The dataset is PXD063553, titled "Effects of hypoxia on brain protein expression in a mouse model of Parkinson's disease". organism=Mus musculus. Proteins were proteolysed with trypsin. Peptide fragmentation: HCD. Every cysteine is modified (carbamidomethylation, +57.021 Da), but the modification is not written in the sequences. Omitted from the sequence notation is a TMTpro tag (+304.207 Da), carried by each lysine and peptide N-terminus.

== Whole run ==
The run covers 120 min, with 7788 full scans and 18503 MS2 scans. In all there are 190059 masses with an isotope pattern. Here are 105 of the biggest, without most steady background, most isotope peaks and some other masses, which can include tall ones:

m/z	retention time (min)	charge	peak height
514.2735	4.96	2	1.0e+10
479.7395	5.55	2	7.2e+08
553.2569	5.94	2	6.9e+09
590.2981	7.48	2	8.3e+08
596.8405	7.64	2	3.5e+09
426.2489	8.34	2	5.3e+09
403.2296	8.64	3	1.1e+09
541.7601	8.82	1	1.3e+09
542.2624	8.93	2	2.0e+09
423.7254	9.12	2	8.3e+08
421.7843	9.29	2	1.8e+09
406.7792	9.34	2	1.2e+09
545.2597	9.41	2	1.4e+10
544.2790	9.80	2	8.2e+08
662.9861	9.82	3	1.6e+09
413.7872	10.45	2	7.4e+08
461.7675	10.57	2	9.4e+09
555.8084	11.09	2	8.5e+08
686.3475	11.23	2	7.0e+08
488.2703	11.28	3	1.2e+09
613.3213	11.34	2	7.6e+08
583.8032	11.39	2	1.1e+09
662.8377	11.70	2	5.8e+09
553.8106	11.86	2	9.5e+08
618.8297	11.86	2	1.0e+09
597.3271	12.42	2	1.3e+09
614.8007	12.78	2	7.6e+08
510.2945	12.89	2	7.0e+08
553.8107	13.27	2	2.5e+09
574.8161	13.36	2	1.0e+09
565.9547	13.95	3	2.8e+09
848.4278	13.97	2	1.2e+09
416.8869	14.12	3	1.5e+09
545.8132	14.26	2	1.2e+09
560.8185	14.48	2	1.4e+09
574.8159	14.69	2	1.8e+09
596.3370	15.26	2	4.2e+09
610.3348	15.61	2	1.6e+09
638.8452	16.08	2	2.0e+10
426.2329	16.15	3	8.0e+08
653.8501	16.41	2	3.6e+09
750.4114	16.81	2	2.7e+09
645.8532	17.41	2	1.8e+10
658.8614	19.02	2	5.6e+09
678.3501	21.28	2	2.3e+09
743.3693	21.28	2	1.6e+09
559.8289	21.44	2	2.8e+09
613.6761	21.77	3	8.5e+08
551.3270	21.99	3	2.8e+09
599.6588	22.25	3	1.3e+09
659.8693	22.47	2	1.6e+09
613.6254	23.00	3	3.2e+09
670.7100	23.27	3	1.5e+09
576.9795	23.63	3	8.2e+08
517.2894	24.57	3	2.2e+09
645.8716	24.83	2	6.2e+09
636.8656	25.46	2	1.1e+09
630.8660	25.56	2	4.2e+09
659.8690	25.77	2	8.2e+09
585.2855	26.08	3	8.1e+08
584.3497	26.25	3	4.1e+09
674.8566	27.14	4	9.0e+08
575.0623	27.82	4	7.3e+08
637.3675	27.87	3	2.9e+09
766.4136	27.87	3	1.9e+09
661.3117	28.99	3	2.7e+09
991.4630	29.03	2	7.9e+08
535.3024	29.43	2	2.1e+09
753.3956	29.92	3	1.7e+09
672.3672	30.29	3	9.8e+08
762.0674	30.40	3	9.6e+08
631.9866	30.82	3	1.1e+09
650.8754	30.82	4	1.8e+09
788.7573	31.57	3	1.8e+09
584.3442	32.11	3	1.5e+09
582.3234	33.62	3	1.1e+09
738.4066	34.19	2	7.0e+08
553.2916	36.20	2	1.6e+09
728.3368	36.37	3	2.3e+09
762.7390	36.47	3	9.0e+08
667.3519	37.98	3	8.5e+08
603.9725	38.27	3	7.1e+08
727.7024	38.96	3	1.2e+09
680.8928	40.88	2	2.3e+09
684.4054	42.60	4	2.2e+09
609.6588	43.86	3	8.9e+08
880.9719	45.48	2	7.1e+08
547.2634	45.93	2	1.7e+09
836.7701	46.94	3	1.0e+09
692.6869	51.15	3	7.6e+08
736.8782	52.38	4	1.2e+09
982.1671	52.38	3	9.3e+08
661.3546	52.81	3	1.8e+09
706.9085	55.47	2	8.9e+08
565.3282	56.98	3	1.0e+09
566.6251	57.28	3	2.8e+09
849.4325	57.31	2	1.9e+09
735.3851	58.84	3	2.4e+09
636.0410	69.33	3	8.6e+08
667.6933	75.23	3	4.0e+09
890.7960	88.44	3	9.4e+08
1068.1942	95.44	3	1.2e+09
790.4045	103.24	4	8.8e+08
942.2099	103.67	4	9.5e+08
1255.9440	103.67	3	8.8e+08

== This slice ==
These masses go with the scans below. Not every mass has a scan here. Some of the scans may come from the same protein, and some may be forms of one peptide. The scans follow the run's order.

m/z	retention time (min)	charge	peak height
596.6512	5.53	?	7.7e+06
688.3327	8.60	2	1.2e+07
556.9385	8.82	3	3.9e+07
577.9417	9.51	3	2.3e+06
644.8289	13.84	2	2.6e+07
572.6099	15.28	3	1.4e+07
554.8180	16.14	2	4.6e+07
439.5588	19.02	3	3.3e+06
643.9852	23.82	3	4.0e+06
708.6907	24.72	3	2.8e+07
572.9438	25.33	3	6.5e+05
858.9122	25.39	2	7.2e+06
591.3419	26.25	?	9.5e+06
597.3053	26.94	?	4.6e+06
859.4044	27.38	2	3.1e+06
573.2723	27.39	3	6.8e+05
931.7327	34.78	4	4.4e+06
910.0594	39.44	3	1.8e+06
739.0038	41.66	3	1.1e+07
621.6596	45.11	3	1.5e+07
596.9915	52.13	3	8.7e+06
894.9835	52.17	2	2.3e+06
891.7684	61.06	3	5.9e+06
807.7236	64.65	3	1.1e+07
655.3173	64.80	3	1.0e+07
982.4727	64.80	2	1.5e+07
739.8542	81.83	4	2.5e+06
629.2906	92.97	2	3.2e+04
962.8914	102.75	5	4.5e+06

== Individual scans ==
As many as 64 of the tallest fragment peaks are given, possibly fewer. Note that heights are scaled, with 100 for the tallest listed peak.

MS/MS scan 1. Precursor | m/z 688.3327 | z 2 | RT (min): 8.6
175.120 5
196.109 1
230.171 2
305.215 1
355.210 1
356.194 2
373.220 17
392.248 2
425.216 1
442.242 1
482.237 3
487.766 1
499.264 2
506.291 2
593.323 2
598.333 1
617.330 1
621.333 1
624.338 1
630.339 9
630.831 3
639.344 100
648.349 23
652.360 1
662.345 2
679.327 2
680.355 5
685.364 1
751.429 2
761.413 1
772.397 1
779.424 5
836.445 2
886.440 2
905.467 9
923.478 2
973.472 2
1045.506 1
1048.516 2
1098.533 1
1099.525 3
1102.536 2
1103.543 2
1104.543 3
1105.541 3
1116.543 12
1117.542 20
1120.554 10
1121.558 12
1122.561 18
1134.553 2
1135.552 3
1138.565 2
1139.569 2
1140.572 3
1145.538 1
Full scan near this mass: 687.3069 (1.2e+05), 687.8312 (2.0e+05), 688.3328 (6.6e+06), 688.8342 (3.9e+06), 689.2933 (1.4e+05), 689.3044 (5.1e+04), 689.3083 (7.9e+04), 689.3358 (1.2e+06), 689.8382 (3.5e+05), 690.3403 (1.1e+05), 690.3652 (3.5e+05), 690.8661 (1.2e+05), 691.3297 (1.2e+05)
Peptide: SNSSVGS[Phospho]PTR (0.99)
Peaks accounted for: 639.344 parent-H3PO4++ | 373.220 y3 | 905.467 b7-H3PO4 | 175.120 y1 | 680.355 b4 | 779.424 b5 | 836.445 b6 | 499.264 y5-H3PO4 | 886.440 y9-H3PO4 | 392.248 b1 | 356.194 y3-NH3 | 593.323 b3 | 751.429 a5 | 679.327 parent-H2O++ | 662.345 b4-H2O | 506.291 b2 | 761.413 b5-H2O | 772.397 y8-H3PO4 | 355.210 y3-H2O | 442.242 y4-H3PO4 | 685.364 y7-H3PO4 | 652.360 a4 | 305.215 intact tag | 598.333 y6-H3PO4

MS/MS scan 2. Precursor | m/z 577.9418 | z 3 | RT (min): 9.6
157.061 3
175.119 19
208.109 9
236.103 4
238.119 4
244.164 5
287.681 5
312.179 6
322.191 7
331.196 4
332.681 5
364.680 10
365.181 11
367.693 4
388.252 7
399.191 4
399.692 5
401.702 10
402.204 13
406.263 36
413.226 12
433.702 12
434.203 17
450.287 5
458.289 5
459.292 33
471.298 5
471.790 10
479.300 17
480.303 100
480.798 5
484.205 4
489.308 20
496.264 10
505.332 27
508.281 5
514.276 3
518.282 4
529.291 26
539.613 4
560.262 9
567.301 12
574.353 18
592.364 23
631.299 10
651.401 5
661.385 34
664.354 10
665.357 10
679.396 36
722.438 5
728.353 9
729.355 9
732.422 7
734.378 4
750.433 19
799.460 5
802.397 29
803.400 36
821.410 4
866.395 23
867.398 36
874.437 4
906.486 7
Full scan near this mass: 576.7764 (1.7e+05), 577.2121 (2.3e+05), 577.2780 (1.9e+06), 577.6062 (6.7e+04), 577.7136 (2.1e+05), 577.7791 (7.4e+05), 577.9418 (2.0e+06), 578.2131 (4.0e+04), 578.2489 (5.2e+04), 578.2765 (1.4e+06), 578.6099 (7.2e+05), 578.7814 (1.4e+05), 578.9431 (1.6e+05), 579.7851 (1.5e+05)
Peptide: TVSSASS[Phospho]PAM[Oxidation]THR (0.95)
Peaks accounted for: 679.396 b4 | 406.263 b1 | 661.385 b4-H2O | 505.332 b2 | 592.364 b3 | 175.119 y1 | 750.433 b5 | 574.353 b3-H2O | 567.301 y5-CH4SO | 413.226 y3 | 496.264 y4-CH4SO | 631.299 y5 | 364.680 y6++ | 664.354 y6-CH4SO | 560.262 y4 | 728.353 y6 | 732.422 b5-H2O | 906.486 b7-H3PO4 | 312.179 y2 | 722.438 a5 | 332.681 y6-CH4SO++ | 651.401 a4 | 399.191 y7-H3PO4++

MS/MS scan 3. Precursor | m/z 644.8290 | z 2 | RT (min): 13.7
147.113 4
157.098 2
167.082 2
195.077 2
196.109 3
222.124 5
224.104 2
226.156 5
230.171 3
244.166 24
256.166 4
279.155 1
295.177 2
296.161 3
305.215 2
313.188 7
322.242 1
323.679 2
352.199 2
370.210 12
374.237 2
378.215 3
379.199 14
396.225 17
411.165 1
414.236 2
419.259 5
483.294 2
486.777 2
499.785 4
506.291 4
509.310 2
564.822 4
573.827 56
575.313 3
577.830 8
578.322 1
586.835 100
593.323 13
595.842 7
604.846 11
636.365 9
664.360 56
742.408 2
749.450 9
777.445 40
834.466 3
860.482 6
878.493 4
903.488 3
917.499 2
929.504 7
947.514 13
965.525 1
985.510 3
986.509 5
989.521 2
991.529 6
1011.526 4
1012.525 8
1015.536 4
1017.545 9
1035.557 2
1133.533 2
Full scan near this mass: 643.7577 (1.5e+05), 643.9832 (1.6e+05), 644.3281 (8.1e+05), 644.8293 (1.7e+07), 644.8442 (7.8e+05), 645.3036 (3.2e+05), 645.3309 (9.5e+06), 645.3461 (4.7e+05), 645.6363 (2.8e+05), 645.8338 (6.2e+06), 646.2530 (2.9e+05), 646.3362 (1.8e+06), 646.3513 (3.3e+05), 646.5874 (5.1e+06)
Peptide: no confident match

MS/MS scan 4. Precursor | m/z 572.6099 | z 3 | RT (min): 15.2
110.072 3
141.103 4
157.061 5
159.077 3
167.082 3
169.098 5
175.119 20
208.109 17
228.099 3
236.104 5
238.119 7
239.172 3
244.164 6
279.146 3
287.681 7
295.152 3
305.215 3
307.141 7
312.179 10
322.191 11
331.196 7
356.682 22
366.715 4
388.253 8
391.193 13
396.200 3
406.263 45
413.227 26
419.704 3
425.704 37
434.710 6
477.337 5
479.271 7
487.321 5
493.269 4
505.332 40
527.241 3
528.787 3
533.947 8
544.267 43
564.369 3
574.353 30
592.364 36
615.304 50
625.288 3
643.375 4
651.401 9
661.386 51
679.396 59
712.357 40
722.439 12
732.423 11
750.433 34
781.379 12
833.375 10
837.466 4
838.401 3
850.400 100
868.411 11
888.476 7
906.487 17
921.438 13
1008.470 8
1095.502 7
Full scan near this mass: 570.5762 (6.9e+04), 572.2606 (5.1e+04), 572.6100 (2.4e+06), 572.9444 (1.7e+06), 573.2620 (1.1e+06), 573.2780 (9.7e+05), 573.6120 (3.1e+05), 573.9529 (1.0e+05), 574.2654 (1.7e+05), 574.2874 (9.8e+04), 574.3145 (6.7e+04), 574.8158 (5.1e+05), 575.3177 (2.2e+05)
Against scan 2, this peptide measures about 16.00 Da lighter. The peaks in common include scan 2's b1, b2, b3, b4, b5, y1, y2 and y3. Shifted by that mass, divided by the ion's charge: scan 2's y4 to 544.267, y5 to 615.304, y6 to 712.357, y6++ to 356.682.
Peptide: TVSSASS[Phospho]PAMTHR (0.99)
Peaks accounted for: 679.396 b4 | 661.386 b4-H2O | 615.304 y5 | 406.263 b1 | 544.267 y4 | 505.332 b2 | 712.357 y6 | 592.364 b3 | 750.433 b5 | 574.353 b3-H2O | 413.227 y3 | 356.682 y6++ | 175.119 y1 | 906.487 b7-H3PO4 | 391.193 y7-H3PO4++ | 781.379 y7-H3PO4 | 722.439 a5 | 732.423 b5-H2O | 868.411 y8-H3PO4 | 312.179 y2 | 651.401 a4 | 434.710 y8-H3PO4++ | 487.321 b2-H2O | 477.337 a2 | 169.098 internal PA | 141.103 internal PA-CO | 837.466 b6 | 295.152 y2-NH3 | 396.200 y3-NH3 | 564.369 a3 | 110.072 imm. H | 305.215 intact tag | 159.077 internal SA | 527.241 y4-NH3

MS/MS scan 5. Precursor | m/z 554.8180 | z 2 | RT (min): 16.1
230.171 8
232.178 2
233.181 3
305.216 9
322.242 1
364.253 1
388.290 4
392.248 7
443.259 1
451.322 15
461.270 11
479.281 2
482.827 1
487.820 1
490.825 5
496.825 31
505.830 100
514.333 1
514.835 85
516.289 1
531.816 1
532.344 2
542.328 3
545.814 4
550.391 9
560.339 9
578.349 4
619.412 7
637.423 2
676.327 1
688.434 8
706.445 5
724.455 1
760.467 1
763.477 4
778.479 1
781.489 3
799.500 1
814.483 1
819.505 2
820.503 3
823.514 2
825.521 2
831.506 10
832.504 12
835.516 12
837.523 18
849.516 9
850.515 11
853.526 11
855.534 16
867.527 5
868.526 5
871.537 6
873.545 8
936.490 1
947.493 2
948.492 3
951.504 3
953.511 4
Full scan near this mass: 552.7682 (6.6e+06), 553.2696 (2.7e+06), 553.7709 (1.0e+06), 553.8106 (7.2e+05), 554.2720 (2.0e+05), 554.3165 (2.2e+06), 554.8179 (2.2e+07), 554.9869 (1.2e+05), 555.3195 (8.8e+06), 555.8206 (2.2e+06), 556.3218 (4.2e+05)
Peptide: no peptide assigned

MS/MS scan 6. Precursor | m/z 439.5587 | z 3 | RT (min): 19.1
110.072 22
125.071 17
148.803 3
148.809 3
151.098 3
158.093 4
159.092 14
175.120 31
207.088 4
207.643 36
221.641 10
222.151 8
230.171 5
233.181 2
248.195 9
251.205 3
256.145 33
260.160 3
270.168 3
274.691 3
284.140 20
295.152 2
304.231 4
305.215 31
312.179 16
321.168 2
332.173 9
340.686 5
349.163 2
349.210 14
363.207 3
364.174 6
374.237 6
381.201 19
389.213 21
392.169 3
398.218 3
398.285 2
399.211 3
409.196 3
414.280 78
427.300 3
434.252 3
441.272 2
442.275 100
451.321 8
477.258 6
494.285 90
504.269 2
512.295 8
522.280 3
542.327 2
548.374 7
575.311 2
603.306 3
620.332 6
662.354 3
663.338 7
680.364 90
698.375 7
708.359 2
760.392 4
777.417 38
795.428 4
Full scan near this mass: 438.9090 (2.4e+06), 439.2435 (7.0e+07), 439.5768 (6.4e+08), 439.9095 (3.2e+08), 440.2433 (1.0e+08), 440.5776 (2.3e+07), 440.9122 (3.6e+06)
Peptide: HPWIS[Phospho]HR (0.99)
Peaks accounted for: 442.275 b1 | 680.364 y5-H3PO4 | 494.285 y4-H3PO4 | 414.280 a1 | 777.417 y6-H3PO4 | 256.145 internal PW-CO | 305.215 intact tag | 175.120 y1 | 110.072 imm. H | 389.213 y6-H3PO4++ | 284.140 internal PW | 381.201 y3-H3PO4 | 312.179 y2 | 159.092 imm. W | 221.641 b1++ | 340.686 y5-H3PO4++ | 158.093 y1-NH3 | 270.168 b2++ | 363.207 b3++ | 295.152 y2-NH3

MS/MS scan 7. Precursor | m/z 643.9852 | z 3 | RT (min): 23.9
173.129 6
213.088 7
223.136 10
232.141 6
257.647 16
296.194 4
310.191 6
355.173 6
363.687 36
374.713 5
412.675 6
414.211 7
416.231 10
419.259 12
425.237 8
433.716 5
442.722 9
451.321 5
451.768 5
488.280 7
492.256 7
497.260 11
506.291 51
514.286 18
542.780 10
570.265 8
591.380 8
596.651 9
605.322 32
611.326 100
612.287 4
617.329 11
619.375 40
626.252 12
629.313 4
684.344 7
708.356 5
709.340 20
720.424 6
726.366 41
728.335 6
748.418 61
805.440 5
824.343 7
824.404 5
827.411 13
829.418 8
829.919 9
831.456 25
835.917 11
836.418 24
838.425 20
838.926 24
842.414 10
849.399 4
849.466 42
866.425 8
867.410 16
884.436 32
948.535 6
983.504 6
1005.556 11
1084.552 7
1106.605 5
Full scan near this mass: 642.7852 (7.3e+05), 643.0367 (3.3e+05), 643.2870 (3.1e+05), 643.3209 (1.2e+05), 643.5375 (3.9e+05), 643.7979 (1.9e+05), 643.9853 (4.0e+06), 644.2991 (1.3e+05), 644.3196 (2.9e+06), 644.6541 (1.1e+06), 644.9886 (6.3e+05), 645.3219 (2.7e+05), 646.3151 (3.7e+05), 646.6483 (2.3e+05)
Peptide: NSLETVGTPDS[Phospho]GRGR (0.99)
Peaks accounted for: 611.326 parent-H3PO4+++ | 748.418 b4 | 506.291 b2 | 849.466 b5 | 726.366 y7-H3PO4 | 619.375 b3 | 363.687 y7-H3PO4++ | 884.436 y9-H3PO4 | 831.456 b5-H2O | 514.286 y5-H3PO4 | 257.647 y5-H3PO4++ | 827.411 y8-H3PO4 | 419.259 b1 | 1005.556 b7 | 542.780 y11-H3PO4++ | 223.136 y4++ | 442.722 y9-H3PO4++ | 591.380 a3 | 488.280 b2-H2O | 414.211 y8-H3PO4++ | 1084.552 y11-H3PO4 | 213.088 internal PD | 492.256 y10-H3PO4++ | 824.343 y7 | 983.504 y10-H3PO4 | 948.535 b6 | 232.141 y2 | 412.675 y7++ | 720.424 a4 | 1106.605 b8 | 629.313 y6-H3PO4

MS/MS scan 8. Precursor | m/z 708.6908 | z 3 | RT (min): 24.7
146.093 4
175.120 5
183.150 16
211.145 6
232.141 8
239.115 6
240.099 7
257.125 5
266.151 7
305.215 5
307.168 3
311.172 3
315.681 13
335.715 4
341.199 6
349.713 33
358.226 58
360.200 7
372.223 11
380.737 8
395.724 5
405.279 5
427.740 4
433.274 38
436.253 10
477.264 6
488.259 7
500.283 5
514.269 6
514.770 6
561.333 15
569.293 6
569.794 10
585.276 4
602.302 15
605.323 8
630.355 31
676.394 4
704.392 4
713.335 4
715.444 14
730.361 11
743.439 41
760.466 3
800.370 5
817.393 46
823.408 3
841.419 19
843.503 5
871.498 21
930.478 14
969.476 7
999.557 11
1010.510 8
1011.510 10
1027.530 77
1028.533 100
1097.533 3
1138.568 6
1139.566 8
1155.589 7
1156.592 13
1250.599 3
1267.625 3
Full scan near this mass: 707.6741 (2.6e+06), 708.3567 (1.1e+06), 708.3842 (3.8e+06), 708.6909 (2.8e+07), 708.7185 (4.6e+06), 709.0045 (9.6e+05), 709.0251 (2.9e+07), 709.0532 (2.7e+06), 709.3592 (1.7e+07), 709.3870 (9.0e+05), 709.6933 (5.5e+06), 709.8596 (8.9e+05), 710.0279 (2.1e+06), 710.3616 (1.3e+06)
Peptide: QQS[Phospho]LQQPLSQNQQGR (0.99)
Peaks accounted for: 1027.530 y9 | 817.393 y7 | 743.439 b4-H3PO4 | 433.274 b1 | 630.355 b3-H3PO4 | 871.498 b5-H3PO4 | 841.419 b4 | 183.150 internal PL-CO | 561.333 b2 | 602.302 y5 | 930.478 y8 | 730.361 y6 | 999.557 b6-H3PO4 | 1011.510 y9-NH3 isotope | 1010.510 y9-NH3 | 1139.566 y10-NH3 isotope | 232.141 y2 | 1155.589 y10 | 360.200 y3 | 969.476 b5 | 488.259 y4 | 514.770 y9++ isotope | 569.293 y10-H2O++ | 211.145 internal PL | 514.269 y9++ | 1138.568 y10-NH3 | 257.125 internal QQ | 305.215 intact tag | 175.120 y1 | 800.370 y7-NH3 | 405.279 a1 | 585.276 y5-NH3 | 713.335 y6-NH3 | 1097.533 b6 | 823.408 b4-H2O

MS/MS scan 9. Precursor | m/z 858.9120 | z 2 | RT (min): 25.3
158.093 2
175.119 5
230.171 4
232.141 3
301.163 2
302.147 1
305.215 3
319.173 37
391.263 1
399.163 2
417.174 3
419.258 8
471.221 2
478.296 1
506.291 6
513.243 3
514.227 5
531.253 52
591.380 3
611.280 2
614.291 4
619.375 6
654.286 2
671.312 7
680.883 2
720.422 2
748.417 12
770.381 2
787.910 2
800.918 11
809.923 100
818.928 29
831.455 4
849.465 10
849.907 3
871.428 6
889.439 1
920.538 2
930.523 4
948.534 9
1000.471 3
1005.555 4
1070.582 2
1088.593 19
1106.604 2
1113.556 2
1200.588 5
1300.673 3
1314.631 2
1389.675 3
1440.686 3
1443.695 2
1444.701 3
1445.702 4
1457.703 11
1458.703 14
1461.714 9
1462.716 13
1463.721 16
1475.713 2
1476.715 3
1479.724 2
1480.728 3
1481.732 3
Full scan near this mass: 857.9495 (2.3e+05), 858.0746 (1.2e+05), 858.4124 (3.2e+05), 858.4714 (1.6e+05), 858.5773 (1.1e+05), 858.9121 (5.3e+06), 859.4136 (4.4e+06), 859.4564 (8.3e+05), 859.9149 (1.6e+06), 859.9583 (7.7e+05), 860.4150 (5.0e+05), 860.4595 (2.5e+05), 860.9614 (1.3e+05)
Compared with scan 7, this peptide measures about 213.12 Da lighter. The peaks in common include scan 7's b1, b2, b3, b4, b5, b6, b7 and y2.
Peptide: NSLETVGT[Phospho]PDSGR (0.99)
Peaks accounted for: 809.923 parent-H3PO4++ | 531.253 y5 | 319.173 y3 | 1088.593 b8-H3PO4 | 748.417 b4 | 849.465 b5 | 948.534 b6 | 419.258 b1 | 671.312 y7-H3PO4 | 871.428 y9-H3PO4 | 619.375 b3 | 506.291 b2 | 175.119 y1 | 514.227 y5-NH3 | 1200.588 y12-H3PO4 | 930.523 b6-H2O | 1005.555 b7 | 831.455 b5-H2O | 614.291 y6-H3PO4 | 1000.471 y10-H3PO4 | 232.141 y2 | 1300.673 b10-H3PO4 | 513.243 y5-H2O | 591.380 a3 | 417.174 y4-NH3 | 305.215 intact tag | 849.907 parent-H2O++ | 770.381 y8-H3PO4 | 1113.556 y11-H3PO4 | 920.538 a6 | 158.093 y1-NH3 | 720.422 a4 | 301.163 y3-H2O | 478.296 a2 | 302.147 y3-NH3 | 391.263 a1

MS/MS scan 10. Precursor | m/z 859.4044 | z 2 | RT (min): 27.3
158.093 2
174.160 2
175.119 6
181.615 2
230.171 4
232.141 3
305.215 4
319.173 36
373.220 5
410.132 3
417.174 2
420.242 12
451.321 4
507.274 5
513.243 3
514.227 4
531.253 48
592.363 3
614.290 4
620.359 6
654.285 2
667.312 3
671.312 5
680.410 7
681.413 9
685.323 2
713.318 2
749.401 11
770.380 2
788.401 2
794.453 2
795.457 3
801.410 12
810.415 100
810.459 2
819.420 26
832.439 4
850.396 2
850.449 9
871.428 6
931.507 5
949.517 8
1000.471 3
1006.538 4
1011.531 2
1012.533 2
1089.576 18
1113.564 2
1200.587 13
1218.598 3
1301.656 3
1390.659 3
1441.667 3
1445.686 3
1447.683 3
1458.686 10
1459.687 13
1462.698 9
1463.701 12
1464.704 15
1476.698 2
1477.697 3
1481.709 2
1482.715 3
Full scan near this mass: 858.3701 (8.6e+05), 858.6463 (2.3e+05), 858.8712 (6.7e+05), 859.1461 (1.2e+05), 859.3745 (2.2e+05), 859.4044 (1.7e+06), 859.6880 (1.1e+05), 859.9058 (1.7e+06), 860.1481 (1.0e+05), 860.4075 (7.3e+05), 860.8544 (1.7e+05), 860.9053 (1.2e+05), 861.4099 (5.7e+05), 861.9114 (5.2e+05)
Against scan 9, the neutral mass is about 0.98 Da heavier. Shared peaks include that scan's y1, y2, y3 and y5. Moved by the same mass: scan 9's b1 to 420.242.
Peptide: N[Deamidated]S[Phospho]LETVGTPDSGR (0.85)
Peaks accounted for: 810.415 parent-H3PO4++ | 531.253 y5 | 319.173 y3 | 1089.576 b8-H3PO4 | 1200.587 y12-H3PO4 | 420.242 b1 | 871.428 y9-H2O | 175.119 y1 | 671.312 y7-H2O | 931.507 b6-H3PO4 | 832.439 b5-H3PO4 | 514.227 y5-NH3 | 614.290 y6-H2O | 305.215 intact tag | 1301.656 b10-H3PO4 | 232.141 y2 | 1000.471 y10-H2O | 410.132 internal S[Phospho]LE | 513.243 y5-H2O | 850.396 parent-H2O++ | 1113.564 y11-H2O | 417.174 y4-NH3 | 770.380 y8-H2O | 158.093 y1-NH3

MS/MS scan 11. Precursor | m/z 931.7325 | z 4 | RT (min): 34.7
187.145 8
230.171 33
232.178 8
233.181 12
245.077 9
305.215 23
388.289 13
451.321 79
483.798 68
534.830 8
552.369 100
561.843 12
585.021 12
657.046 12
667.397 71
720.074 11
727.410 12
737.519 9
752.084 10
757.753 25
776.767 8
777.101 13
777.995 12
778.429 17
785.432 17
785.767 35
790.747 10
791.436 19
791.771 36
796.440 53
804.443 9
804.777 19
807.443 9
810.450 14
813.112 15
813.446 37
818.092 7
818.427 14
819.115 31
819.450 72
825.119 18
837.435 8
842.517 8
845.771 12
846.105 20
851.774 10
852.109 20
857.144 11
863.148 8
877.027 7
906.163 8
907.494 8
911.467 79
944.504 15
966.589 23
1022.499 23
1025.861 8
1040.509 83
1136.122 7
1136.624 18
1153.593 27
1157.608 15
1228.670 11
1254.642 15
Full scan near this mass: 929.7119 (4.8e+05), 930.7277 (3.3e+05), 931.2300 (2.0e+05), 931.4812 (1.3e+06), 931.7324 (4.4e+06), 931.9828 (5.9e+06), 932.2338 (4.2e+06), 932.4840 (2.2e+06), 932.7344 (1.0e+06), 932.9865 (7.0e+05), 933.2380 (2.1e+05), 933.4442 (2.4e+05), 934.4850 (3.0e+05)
Peptide: KNDGVKES[Phospho]SESTNTTIEDEDTK (0.75) or KNDGVKESS[Phospho]ESTNTTIEDEDTK (0.10) or KNDGVKESSES[Phospho]TNTTIEDEDTK (0.10)
Peaks accounted for (first sequence): 552.369 y2 | 1040.509 y6 | 451.321 y1 | 911.467 y5 | 667.397 y3 | 483.798 b3++ | 796.440 y4 | 1153.593 y7 | 966.589 b3 | 1022.499 y6-H2O | 305.215 intact tag | 1136.624 b13-H3PO4++ isotope | 778.429 y4-H2O | 1254.642 y8 | 561.843 b5++ | 777.995 b6++ | 245.077 internal ED | 737.519 b1 | 842.517 b7++ | 877.027 b8-H3PO4++ | 1136.122 b13-H3PO4++

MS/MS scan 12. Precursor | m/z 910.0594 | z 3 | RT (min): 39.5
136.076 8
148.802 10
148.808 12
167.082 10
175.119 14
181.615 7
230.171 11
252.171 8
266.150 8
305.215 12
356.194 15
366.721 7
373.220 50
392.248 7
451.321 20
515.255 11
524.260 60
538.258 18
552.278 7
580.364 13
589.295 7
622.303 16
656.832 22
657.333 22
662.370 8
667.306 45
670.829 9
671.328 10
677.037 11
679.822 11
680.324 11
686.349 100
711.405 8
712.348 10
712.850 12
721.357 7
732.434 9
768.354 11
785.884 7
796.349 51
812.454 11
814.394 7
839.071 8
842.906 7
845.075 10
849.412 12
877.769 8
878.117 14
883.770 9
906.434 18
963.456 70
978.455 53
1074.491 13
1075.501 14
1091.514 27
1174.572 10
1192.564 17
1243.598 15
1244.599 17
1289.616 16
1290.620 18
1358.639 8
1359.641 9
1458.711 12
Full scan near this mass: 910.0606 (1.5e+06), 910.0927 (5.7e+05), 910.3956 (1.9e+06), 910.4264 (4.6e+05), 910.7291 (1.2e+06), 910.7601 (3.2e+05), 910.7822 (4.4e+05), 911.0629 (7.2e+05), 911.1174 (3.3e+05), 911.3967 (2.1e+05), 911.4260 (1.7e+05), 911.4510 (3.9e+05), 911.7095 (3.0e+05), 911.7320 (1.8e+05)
Peptide: SCDELS[Phospho]PVS[Phospho]PTQGGYPSEPTR (0.99)
Peaks accounted for: 686.349 y6 | 963.456 y9 | 978.455 b6-H3PO4 | 796.349 b4 | 373.220 y3 | 667.306 b3 | 1091.514 y10 | 906.434 y8 | 1290.620 y12 isotope | 1192.564 y11 | 1289.616 y12 | 356.194 y3-NH3 | 1075.501 b7-H3PO4 | 175.119 y1 | 1074.491 y10-NH3 | 305.215 intact tag | 849.412 y7 | 680.324 y13-H3PO4++ isotope | 768.354 a4 | 679.822 y13-H3PO4++ | 1174.572 b8-H3PO4 | 1359.641 y13-H3PO4 isotope | 136.076 imm. Y | 1358.639 y13-H3PO4 | 589.295 y5 | 392.248 b1 | 552.278 b2

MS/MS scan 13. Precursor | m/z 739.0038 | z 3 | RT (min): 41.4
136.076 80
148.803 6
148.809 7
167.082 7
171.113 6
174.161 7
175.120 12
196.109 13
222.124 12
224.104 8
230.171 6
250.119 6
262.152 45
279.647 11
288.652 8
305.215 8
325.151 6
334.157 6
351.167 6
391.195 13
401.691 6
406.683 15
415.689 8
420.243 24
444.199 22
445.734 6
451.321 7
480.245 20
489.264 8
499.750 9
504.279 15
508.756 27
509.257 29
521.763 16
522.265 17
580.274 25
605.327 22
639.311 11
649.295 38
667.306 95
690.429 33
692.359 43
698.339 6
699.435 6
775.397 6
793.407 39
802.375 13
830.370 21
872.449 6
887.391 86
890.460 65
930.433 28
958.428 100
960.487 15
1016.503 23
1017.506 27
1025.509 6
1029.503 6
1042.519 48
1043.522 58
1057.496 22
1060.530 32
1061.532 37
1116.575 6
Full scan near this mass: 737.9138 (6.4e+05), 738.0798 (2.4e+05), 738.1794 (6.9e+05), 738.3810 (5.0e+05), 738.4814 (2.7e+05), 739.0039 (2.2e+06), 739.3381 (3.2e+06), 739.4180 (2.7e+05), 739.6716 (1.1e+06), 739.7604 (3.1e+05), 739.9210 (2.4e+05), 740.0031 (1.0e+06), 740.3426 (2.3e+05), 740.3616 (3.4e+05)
Peptide: DCSYGAVTS[Phospho]PTSTLESR (0.98)
Peaks accounted for: 958.428 b6 | 667.306 b3 | 887.391 b5 | 136.076 imm. Y | 890.460 y8 | 262.152 y2 | 692.359 y6 | 793.407 y7 | 649.295 b3-H2O | 1061.532 y10-H3PO4 isotope | 1060.530 y10-H3PO4 | 930.433 a6 | 580.274 b2 | 420.243 b1 | 605.327 y5 | 1057.496 b7 | 830.370 b4 | 480.245 y9-H3PO4++ | 504.279 y4 | 391.195 y3 | 802.375 a4 | 175.120 y1 | 639.311 a3 | 305.215 intact tag | 171.113 internal AV | 445.734 y8++ | 872.449 y8-H2O | 775.397 y7-H2O | 1029.503 a7

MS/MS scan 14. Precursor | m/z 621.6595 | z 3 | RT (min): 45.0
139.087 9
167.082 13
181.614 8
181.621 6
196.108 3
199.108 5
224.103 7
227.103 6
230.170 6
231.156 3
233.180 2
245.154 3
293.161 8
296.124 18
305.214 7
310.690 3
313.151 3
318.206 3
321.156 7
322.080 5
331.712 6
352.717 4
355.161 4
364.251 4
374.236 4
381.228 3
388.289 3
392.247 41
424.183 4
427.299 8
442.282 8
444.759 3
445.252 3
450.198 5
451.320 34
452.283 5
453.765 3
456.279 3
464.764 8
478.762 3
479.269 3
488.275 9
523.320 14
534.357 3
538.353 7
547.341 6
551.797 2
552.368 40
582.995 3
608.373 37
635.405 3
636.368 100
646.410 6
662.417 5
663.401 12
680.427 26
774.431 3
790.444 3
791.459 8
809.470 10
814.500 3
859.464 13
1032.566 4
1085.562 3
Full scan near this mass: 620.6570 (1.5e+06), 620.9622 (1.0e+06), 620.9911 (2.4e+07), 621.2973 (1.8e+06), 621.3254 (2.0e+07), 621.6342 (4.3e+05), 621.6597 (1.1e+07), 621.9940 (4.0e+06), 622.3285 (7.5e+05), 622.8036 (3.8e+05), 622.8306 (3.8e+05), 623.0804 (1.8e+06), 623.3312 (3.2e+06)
Peptide: SPFPGS[Phospho]PEQTK (0.99)
Peaks accounted for: 636.368 b3 | 392.247 b1 | 552.368 y2 | 608.373 a3 | 451.320 y1 | 680.427 y3 | 859.464 b6-H3PO4 | 663.401 y3-NH3 | 809.470 y4 | 488.275 y6-H3PO4++ | 791.459 y4-H2O | 305.214 intact tag | 331.712 y3-H2O++ | 227.103 internal PE | 199.108 internal PE-CO | 322.080 internal PGS[Phospho] | 662.417 y3-H2O | 355.161 internal PEQ | 364.251 a1 | 1032.566 y7-H3PO4 | 453.765 y5++ | 445.252 y5-NH3++ | 444.759 y5-H2O++ | 790.444 b5 | 534.357 y2-H2O | 1085.562 b8-H3PO4

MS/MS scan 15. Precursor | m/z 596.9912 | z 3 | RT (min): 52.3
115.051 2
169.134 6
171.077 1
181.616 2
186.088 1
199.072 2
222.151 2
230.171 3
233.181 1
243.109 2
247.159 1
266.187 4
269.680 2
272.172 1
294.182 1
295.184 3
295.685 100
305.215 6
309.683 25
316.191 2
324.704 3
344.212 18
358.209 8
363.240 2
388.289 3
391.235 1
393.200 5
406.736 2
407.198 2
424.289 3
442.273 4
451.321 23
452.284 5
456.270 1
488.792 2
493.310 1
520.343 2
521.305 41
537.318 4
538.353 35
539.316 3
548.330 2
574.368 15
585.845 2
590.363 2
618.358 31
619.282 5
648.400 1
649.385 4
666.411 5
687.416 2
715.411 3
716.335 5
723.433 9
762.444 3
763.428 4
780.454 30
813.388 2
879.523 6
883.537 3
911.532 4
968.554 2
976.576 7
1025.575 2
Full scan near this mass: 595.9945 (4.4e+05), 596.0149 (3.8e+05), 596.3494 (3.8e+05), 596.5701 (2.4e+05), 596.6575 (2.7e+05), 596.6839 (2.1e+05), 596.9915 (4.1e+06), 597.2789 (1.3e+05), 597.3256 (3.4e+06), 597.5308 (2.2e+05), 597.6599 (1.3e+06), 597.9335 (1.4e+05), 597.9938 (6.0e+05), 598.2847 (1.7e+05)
Peptide: FS[Phospho]PPPVGGQSK (0.99)
Peaks accounted for: 521.305 b2-H3PO4 | 538.353 y2 | 618.358 b3-H3PO4 | 780.454 y5 | 451.321 y1 | 723.433 y4 | 976.576 y7 | 879.523 y6 | 305.215 intact tag | 452.284 b1 | 619.282 b2 | 716.335 b3 | 666.411 y3 | 537.318 y8++ | 911.532 b6-H3PO4 | 763.428 y5-NH3 | 649.385 y3-NH3 | 324.704 y3-H2O++ | 424.289 a1 | 715.411 b4-H3PO4 | 762.444 y5-H2O | 488.792 y7++ | 1025.575 b8-H3PO4 | 968.554 b7-H3PO4 | 520.343 y2-H2O | 813.388 b4 | 269.680 y2++ | 243.109 internal GGQ | 115.051 internal GG | 585.845 y9++ | 186.088 internal GQ | 294.182 internal PPV | 391.235 internal PPPV | 648.400 y3-H2O

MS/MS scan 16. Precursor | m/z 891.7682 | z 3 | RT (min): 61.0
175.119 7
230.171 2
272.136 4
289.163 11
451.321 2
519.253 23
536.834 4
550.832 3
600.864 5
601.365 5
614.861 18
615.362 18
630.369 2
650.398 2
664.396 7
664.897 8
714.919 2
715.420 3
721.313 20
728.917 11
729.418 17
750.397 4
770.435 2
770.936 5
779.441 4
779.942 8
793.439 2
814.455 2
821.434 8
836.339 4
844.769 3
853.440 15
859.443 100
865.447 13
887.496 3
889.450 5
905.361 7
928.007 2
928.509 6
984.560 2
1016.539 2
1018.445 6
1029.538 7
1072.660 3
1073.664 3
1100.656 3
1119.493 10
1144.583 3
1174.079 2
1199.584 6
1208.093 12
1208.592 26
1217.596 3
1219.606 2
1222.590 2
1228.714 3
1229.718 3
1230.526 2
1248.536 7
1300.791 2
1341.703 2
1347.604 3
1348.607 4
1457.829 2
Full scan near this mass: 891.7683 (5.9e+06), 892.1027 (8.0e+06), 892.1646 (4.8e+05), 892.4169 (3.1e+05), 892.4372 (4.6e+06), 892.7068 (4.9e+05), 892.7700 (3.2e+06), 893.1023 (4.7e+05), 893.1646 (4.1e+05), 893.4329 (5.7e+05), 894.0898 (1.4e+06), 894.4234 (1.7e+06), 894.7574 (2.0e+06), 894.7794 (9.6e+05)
Peptide: WRPSIGVQVETIS[Phospho]DSDTENR (0.98)
Peaks accounted for: 519.253 y4 | 721.313 y6 | 615.362 b8++ isotope | 614.861 b8++ | 729.418 b10++ isotope | 289.163 y2 | 728.917 b10++ | 1119.493 y10-H3PO4 | 664.897 b9++ isotope | 779.942 b11++ isotope | 664.396 b9++ | 175.119 y1 | 905.361 y8-H3PO4 | 1248.536 y11-H3PO4 | 1018.445 y9-H3PO4 | 779.441 b11++ | 836.339 y7 | 1348.607 y12-H3PO4 isotope | 272.136 y2-NH3 | 550.832 b7++ | 1229.718 b8 isotope | 1347.604 y12-H3PO4 | 1100.656 b7 | 1073.664 a7 isotope | 1072.660 a7 | 1228.714 b8 | 984.560 b6-NH3 | 770.435 b11-H2O++ | 630.369 b2-NH3 | 814.455 b4-NH3 | 928.007 b14-H3PO4++

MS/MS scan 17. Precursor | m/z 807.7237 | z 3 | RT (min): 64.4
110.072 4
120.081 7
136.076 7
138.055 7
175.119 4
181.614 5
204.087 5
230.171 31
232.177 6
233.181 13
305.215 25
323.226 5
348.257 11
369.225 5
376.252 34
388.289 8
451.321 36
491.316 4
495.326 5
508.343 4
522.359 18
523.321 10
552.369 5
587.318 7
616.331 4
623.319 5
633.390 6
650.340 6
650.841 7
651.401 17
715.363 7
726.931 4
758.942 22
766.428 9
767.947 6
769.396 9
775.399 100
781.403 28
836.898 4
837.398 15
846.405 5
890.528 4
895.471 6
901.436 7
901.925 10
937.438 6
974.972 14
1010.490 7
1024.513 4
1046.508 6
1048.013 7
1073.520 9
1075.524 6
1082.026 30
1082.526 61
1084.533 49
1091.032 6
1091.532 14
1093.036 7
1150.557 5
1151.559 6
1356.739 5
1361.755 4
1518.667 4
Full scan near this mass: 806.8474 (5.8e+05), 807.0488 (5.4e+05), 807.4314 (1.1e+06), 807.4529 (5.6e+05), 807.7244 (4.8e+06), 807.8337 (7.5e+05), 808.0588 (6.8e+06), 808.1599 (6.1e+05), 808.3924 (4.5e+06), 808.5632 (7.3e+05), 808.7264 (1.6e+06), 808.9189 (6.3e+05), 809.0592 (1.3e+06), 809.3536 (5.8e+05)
Peptide: not identified

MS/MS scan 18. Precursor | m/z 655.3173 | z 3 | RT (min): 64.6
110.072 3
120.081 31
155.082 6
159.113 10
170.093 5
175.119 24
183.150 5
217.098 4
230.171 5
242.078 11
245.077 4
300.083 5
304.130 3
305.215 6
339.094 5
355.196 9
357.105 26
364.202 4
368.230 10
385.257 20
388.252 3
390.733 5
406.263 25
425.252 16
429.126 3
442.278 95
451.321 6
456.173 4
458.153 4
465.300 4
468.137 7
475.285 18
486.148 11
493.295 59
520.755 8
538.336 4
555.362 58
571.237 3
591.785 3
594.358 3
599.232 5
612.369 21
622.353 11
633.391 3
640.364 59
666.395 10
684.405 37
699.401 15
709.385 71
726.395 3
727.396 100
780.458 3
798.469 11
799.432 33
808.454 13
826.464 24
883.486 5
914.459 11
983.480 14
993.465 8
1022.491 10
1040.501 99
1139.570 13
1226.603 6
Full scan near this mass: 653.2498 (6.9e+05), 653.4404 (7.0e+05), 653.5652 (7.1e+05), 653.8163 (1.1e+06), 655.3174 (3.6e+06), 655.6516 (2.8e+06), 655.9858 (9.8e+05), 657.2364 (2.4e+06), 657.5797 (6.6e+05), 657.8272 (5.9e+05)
Peptide: TSFSVGS[Phospho]DDELGPIR (0.99)
Peaks accounted for: 727.396 b4 | 1040.501 y10-H3PO4 | 442.278 y4 | 709.385 b4-H2O | 493.295 b2 | 640.364 b3 | 555.362 y5 | 684.405 y6 | 799.432 y7 | 120.081 imm. F | 406.263 b1 | 826.464 b5 | 175.119 y1 | 612.369 a3 | 385.257 y3 | 475.285 b2-H2O | 425.252 y4-NH3 | 699.401 a4 | 983.480 y9-H3PO4 | 1139.570 y11-H3PO4 | 808.454 b5-H2O | 798.469 a5 | 622.353 b3-H2O | 914.459 y8 | 368.230 y3-NH3 | 666.395 y6-H2O | 520.755 y10-H3PO4++ | 155.082 internal GP | 305.215 intact tag | 1226.603 y12-H3PO4 | 883.486 b6 | 465.300 a2 | 538.336 y5-NH3 | 245.077 internal DE

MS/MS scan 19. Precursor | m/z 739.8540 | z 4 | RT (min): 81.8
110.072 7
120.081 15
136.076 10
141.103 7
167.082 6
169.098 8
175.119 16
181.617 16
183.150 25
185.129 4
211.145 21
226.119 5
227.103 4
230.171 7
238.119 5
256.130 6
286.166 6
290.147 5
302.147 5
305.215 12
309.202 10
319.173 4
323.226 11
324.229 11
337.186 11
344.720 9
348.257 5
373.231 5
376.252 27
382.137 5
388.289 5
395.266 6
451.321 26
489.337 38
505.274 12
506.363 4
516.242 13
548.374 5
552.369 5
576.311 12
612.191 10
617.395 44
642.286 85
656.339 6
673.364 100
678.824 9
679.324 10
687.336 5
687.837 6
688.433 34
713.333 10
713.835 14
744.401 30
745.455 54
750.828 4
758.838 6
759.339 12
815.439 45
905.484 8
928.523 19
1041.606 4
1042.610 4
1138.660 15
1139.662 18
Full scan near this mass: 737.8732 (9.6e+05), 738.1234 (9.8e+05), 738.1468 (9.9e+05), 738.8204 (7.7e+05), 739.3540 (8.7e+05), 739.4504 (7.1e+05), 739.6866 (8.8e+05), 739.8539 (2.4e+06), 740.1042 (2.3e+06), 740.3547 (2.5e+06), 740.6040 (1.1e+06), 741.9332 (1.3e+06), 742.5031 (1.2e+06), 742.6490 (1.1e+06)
Peptide: AIQAGCS[Phospho]QDDDCLPLLAAPASVSGR (0.99)
Peaks accounted for: 673.364 y7 | 745.455 b5 | 815.439 y9 | 617.395 b3 | 489.337 b2 | 688.433 b4 | 744.401 y8 | 376.252 b1 | 183.150 internal LP-CO | 211.145 internal LP | 928.523 y10 | 1139.662 y12 isotope | 175.119 y1 | 1138.660 y12 | 505.274 y5 | 576.311 y6 | 305.215 intact tag | 324.229 internal LPL | 337.186 y7++ | 169.098 internal AP | 905.484 b6 | 141.103 internal AP-CO | 395.266 internal PLLA | 256.130 internal PAS | 656.339 y7-NH3 | 238.119 internal PAS-H2O | 302.147 y3-NH3 | 348.257 a1 | 319.173 y3 | 1042.610 y11 isotope | 1041.606 y11 | 185.129 internal LA

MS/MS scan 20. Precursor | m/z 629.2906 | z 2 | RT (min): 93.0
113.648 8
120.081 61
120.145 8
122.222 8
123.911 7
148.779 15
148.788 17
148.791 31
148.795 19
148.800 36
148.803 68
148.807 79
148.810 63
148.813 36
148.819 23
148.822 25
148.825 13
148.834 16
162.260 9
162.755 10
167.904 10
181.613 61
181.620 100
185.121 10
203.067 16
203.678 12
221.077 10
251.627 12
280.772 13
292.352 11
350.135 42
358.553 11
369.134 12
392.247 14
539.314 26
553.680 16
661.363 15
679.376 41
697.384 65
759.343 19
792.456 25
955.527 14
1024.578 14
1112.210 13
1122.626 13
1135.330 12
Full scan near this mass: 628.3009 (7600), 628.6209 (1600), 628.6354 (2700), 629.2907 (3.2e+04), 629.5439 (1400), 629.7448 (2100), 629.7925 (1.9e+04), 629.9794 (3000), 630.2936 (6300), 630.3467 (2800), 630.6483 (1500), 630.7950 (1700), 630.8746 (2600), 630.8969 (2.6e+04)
Peptide: no reliable match

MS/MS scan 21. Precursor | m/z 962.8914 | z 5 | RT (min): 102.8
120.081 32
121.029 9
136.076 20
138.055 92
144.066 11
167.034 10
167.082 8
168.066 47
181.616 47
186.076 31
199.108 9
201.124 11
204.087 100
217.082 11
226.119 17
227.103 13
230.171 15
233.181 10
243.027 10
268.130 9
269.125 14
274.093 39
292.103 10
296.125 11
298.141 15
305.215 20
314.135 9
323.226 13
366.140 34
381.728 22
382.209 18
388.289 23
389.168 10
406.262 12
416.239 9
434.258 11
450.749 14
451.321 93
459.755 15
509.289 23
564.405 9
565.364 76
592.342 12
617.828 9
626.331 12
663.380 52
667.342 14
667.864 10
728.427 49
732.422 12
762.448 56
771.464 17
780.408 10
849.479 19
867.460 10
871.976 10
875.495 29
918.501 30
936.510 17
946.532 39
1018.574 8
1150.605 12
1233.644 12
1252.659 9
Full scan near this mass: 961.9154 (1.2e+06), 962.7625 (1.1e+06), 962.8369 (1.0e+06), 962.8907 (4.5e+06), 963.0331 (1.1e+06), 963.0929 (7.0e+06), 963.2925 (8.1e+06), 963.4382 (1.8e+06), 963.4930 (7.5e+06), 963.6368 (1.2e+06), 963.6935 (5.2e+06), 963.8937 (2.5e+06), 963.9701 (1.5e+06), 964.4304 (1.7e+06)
Peptide: TWAVSSVDTVLS[Phospho]PTSPGNLPQPESFSPPSSISNIAFYNK (0.45) or TWAVSSVDTVLSPTS[Phospho]PGNLPQPESFSPPSSISNIAFYNK (0.35)
Peaks accounted for (first sequence): 451.321 y1 | 565.364 y2 | 762.448 b4 | 663.380 b3 | 728.427 y3 | 946.532 y5 | 120.081 imm. F | 918.501 b6-H2O | 875.495 y4 | 136.076 imm. Y | 305.215 intact tag | 849.479 b5 | 382.209 internal PGNL | 936.510 b6 | 269.125 internal PGN | 406.262 b1 | 592.342 b2 | 1150.605 b8 | 1233.644 b9-H2O | 296.125 internal PES-H2O | 389.168 internal SSVD | 314.135 internal PES

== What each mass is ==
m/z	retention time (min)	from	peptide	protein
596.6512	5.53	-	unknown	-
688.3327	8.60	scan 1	SNSSVGS[Phospho]PTR	Tanc2
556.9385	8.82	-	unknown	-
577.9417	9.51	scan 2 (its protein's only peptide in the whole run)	TVSSASS[Phospho]PAM[Oxidation]THR	Slc4a4 (rests on one peptide)
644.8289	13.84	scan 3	unknown	-
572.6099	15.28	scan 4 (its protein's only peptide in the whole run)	TVSSASS[Phospho]PAMTHR	Slc4a4 (rests on one peptide)
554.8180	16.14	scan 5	unknown	-
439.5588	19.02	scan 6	HPWIS[Phospho]HR	Camk2a
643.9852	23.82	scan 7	NSLETVGTPDS[Phospho]GRGR	Syt7 (or a close relative)
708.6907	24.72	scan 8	QQS[Phospho]LQQPLSQNQQGR	Syt7 (or a close relative)
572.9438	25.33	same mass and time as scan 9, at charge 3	NSLETVGT[Phospho]PDSGR	Syt7 (or a close relative)
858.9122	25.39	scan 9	NSLETVGT[Phospho]PDSGR	Syt7 (or a close relative)
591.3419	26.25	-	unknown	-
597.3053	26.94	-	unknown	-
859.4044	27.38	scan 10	N[Deamidated]S[Phospho]LETVGTPDSGR	Syt7 (or a close relative)
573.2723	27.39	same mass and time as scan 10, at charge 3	N[Deamidated]S[Phospho]LETVGTPDSGR	Syt7 (or a close relative)
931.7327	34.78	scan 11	KNDGVKES[Phospho]SESTNTTIEDEDTK (site uncertain)	Camk2a
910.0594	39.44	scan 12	SCDELS[Phospho]PVS[Phospho]PTQGGYPSEPTR	Tanc2
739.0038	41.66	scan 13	DCSYGAVTS[Phospho]PTSTLESR	Tanc2
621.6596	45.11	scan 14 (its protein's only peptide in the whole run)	SPFPGS[Phospho]PEQTK	Wdr4 (rests on one peptide)
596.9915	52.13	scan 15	FS[Phospho]PPPVGGQSK	Tanc2
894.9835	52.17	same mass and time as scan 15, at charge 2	FS[Phospho]PPPVGGQSK	Tanc2
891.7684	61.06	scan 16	WRPSIGVQVETIS[Phospho]DSDTENR	Dlgap3
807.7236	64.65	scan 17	unknown	-
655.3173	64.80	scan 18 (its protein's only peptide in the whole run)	TSFSVGS[Phospho]DDELGPIR	Arhgap35 (rests on one peptide)
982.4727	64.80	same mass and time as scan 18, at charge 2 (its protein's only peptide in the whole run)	TSFSVGS[Phospho]DDELGPIR	Arhgap35 (rests on one peptide)
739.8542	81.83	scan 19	AIQAGCS[Phospho]QDDDCLPLLAAPASVSGR	Dlgap3
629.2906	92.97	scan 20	unknown	-
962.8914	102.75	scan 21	TWAVSSVDTVLS[Phospho]PTSPGNLPQPESFSPPSSISNIAFYNK (only a guess)	Tanc2, if the peptide is right

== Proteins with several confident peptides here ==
- Scans 1, 12, 13 and 15: 4 peptides of Protein TANC2 (Tanc2, A2A690). These scans cover residues 161-177, 1474-1483, 1520-1530 and 1823-1843 of its 1994 residues. Scan 21 may belong here too.
- Scans 6 and 11: 2 peptides of Calcium/calmodulin-dependent protein kinase type II subunit alpha (Camk2a, P11798). These scans cover residues 268-274 and 323-344 of its 478 residues.
- Scans 7, 8, 9 and 10: 3 peptides of Isoform 4 of Synaptotagmin-7 (Syt7, Q9R0N7-4). These scans cover residues 51-65 and 105-119 of its 567 residues. Each could also come from a close relative.
- Scans 16 and 19: 2 peptides of Disks large-associated protein 3 (Dlgap3, Q6PFD5). These scans cover residues 504-528 and 629-648 of its 977 residues.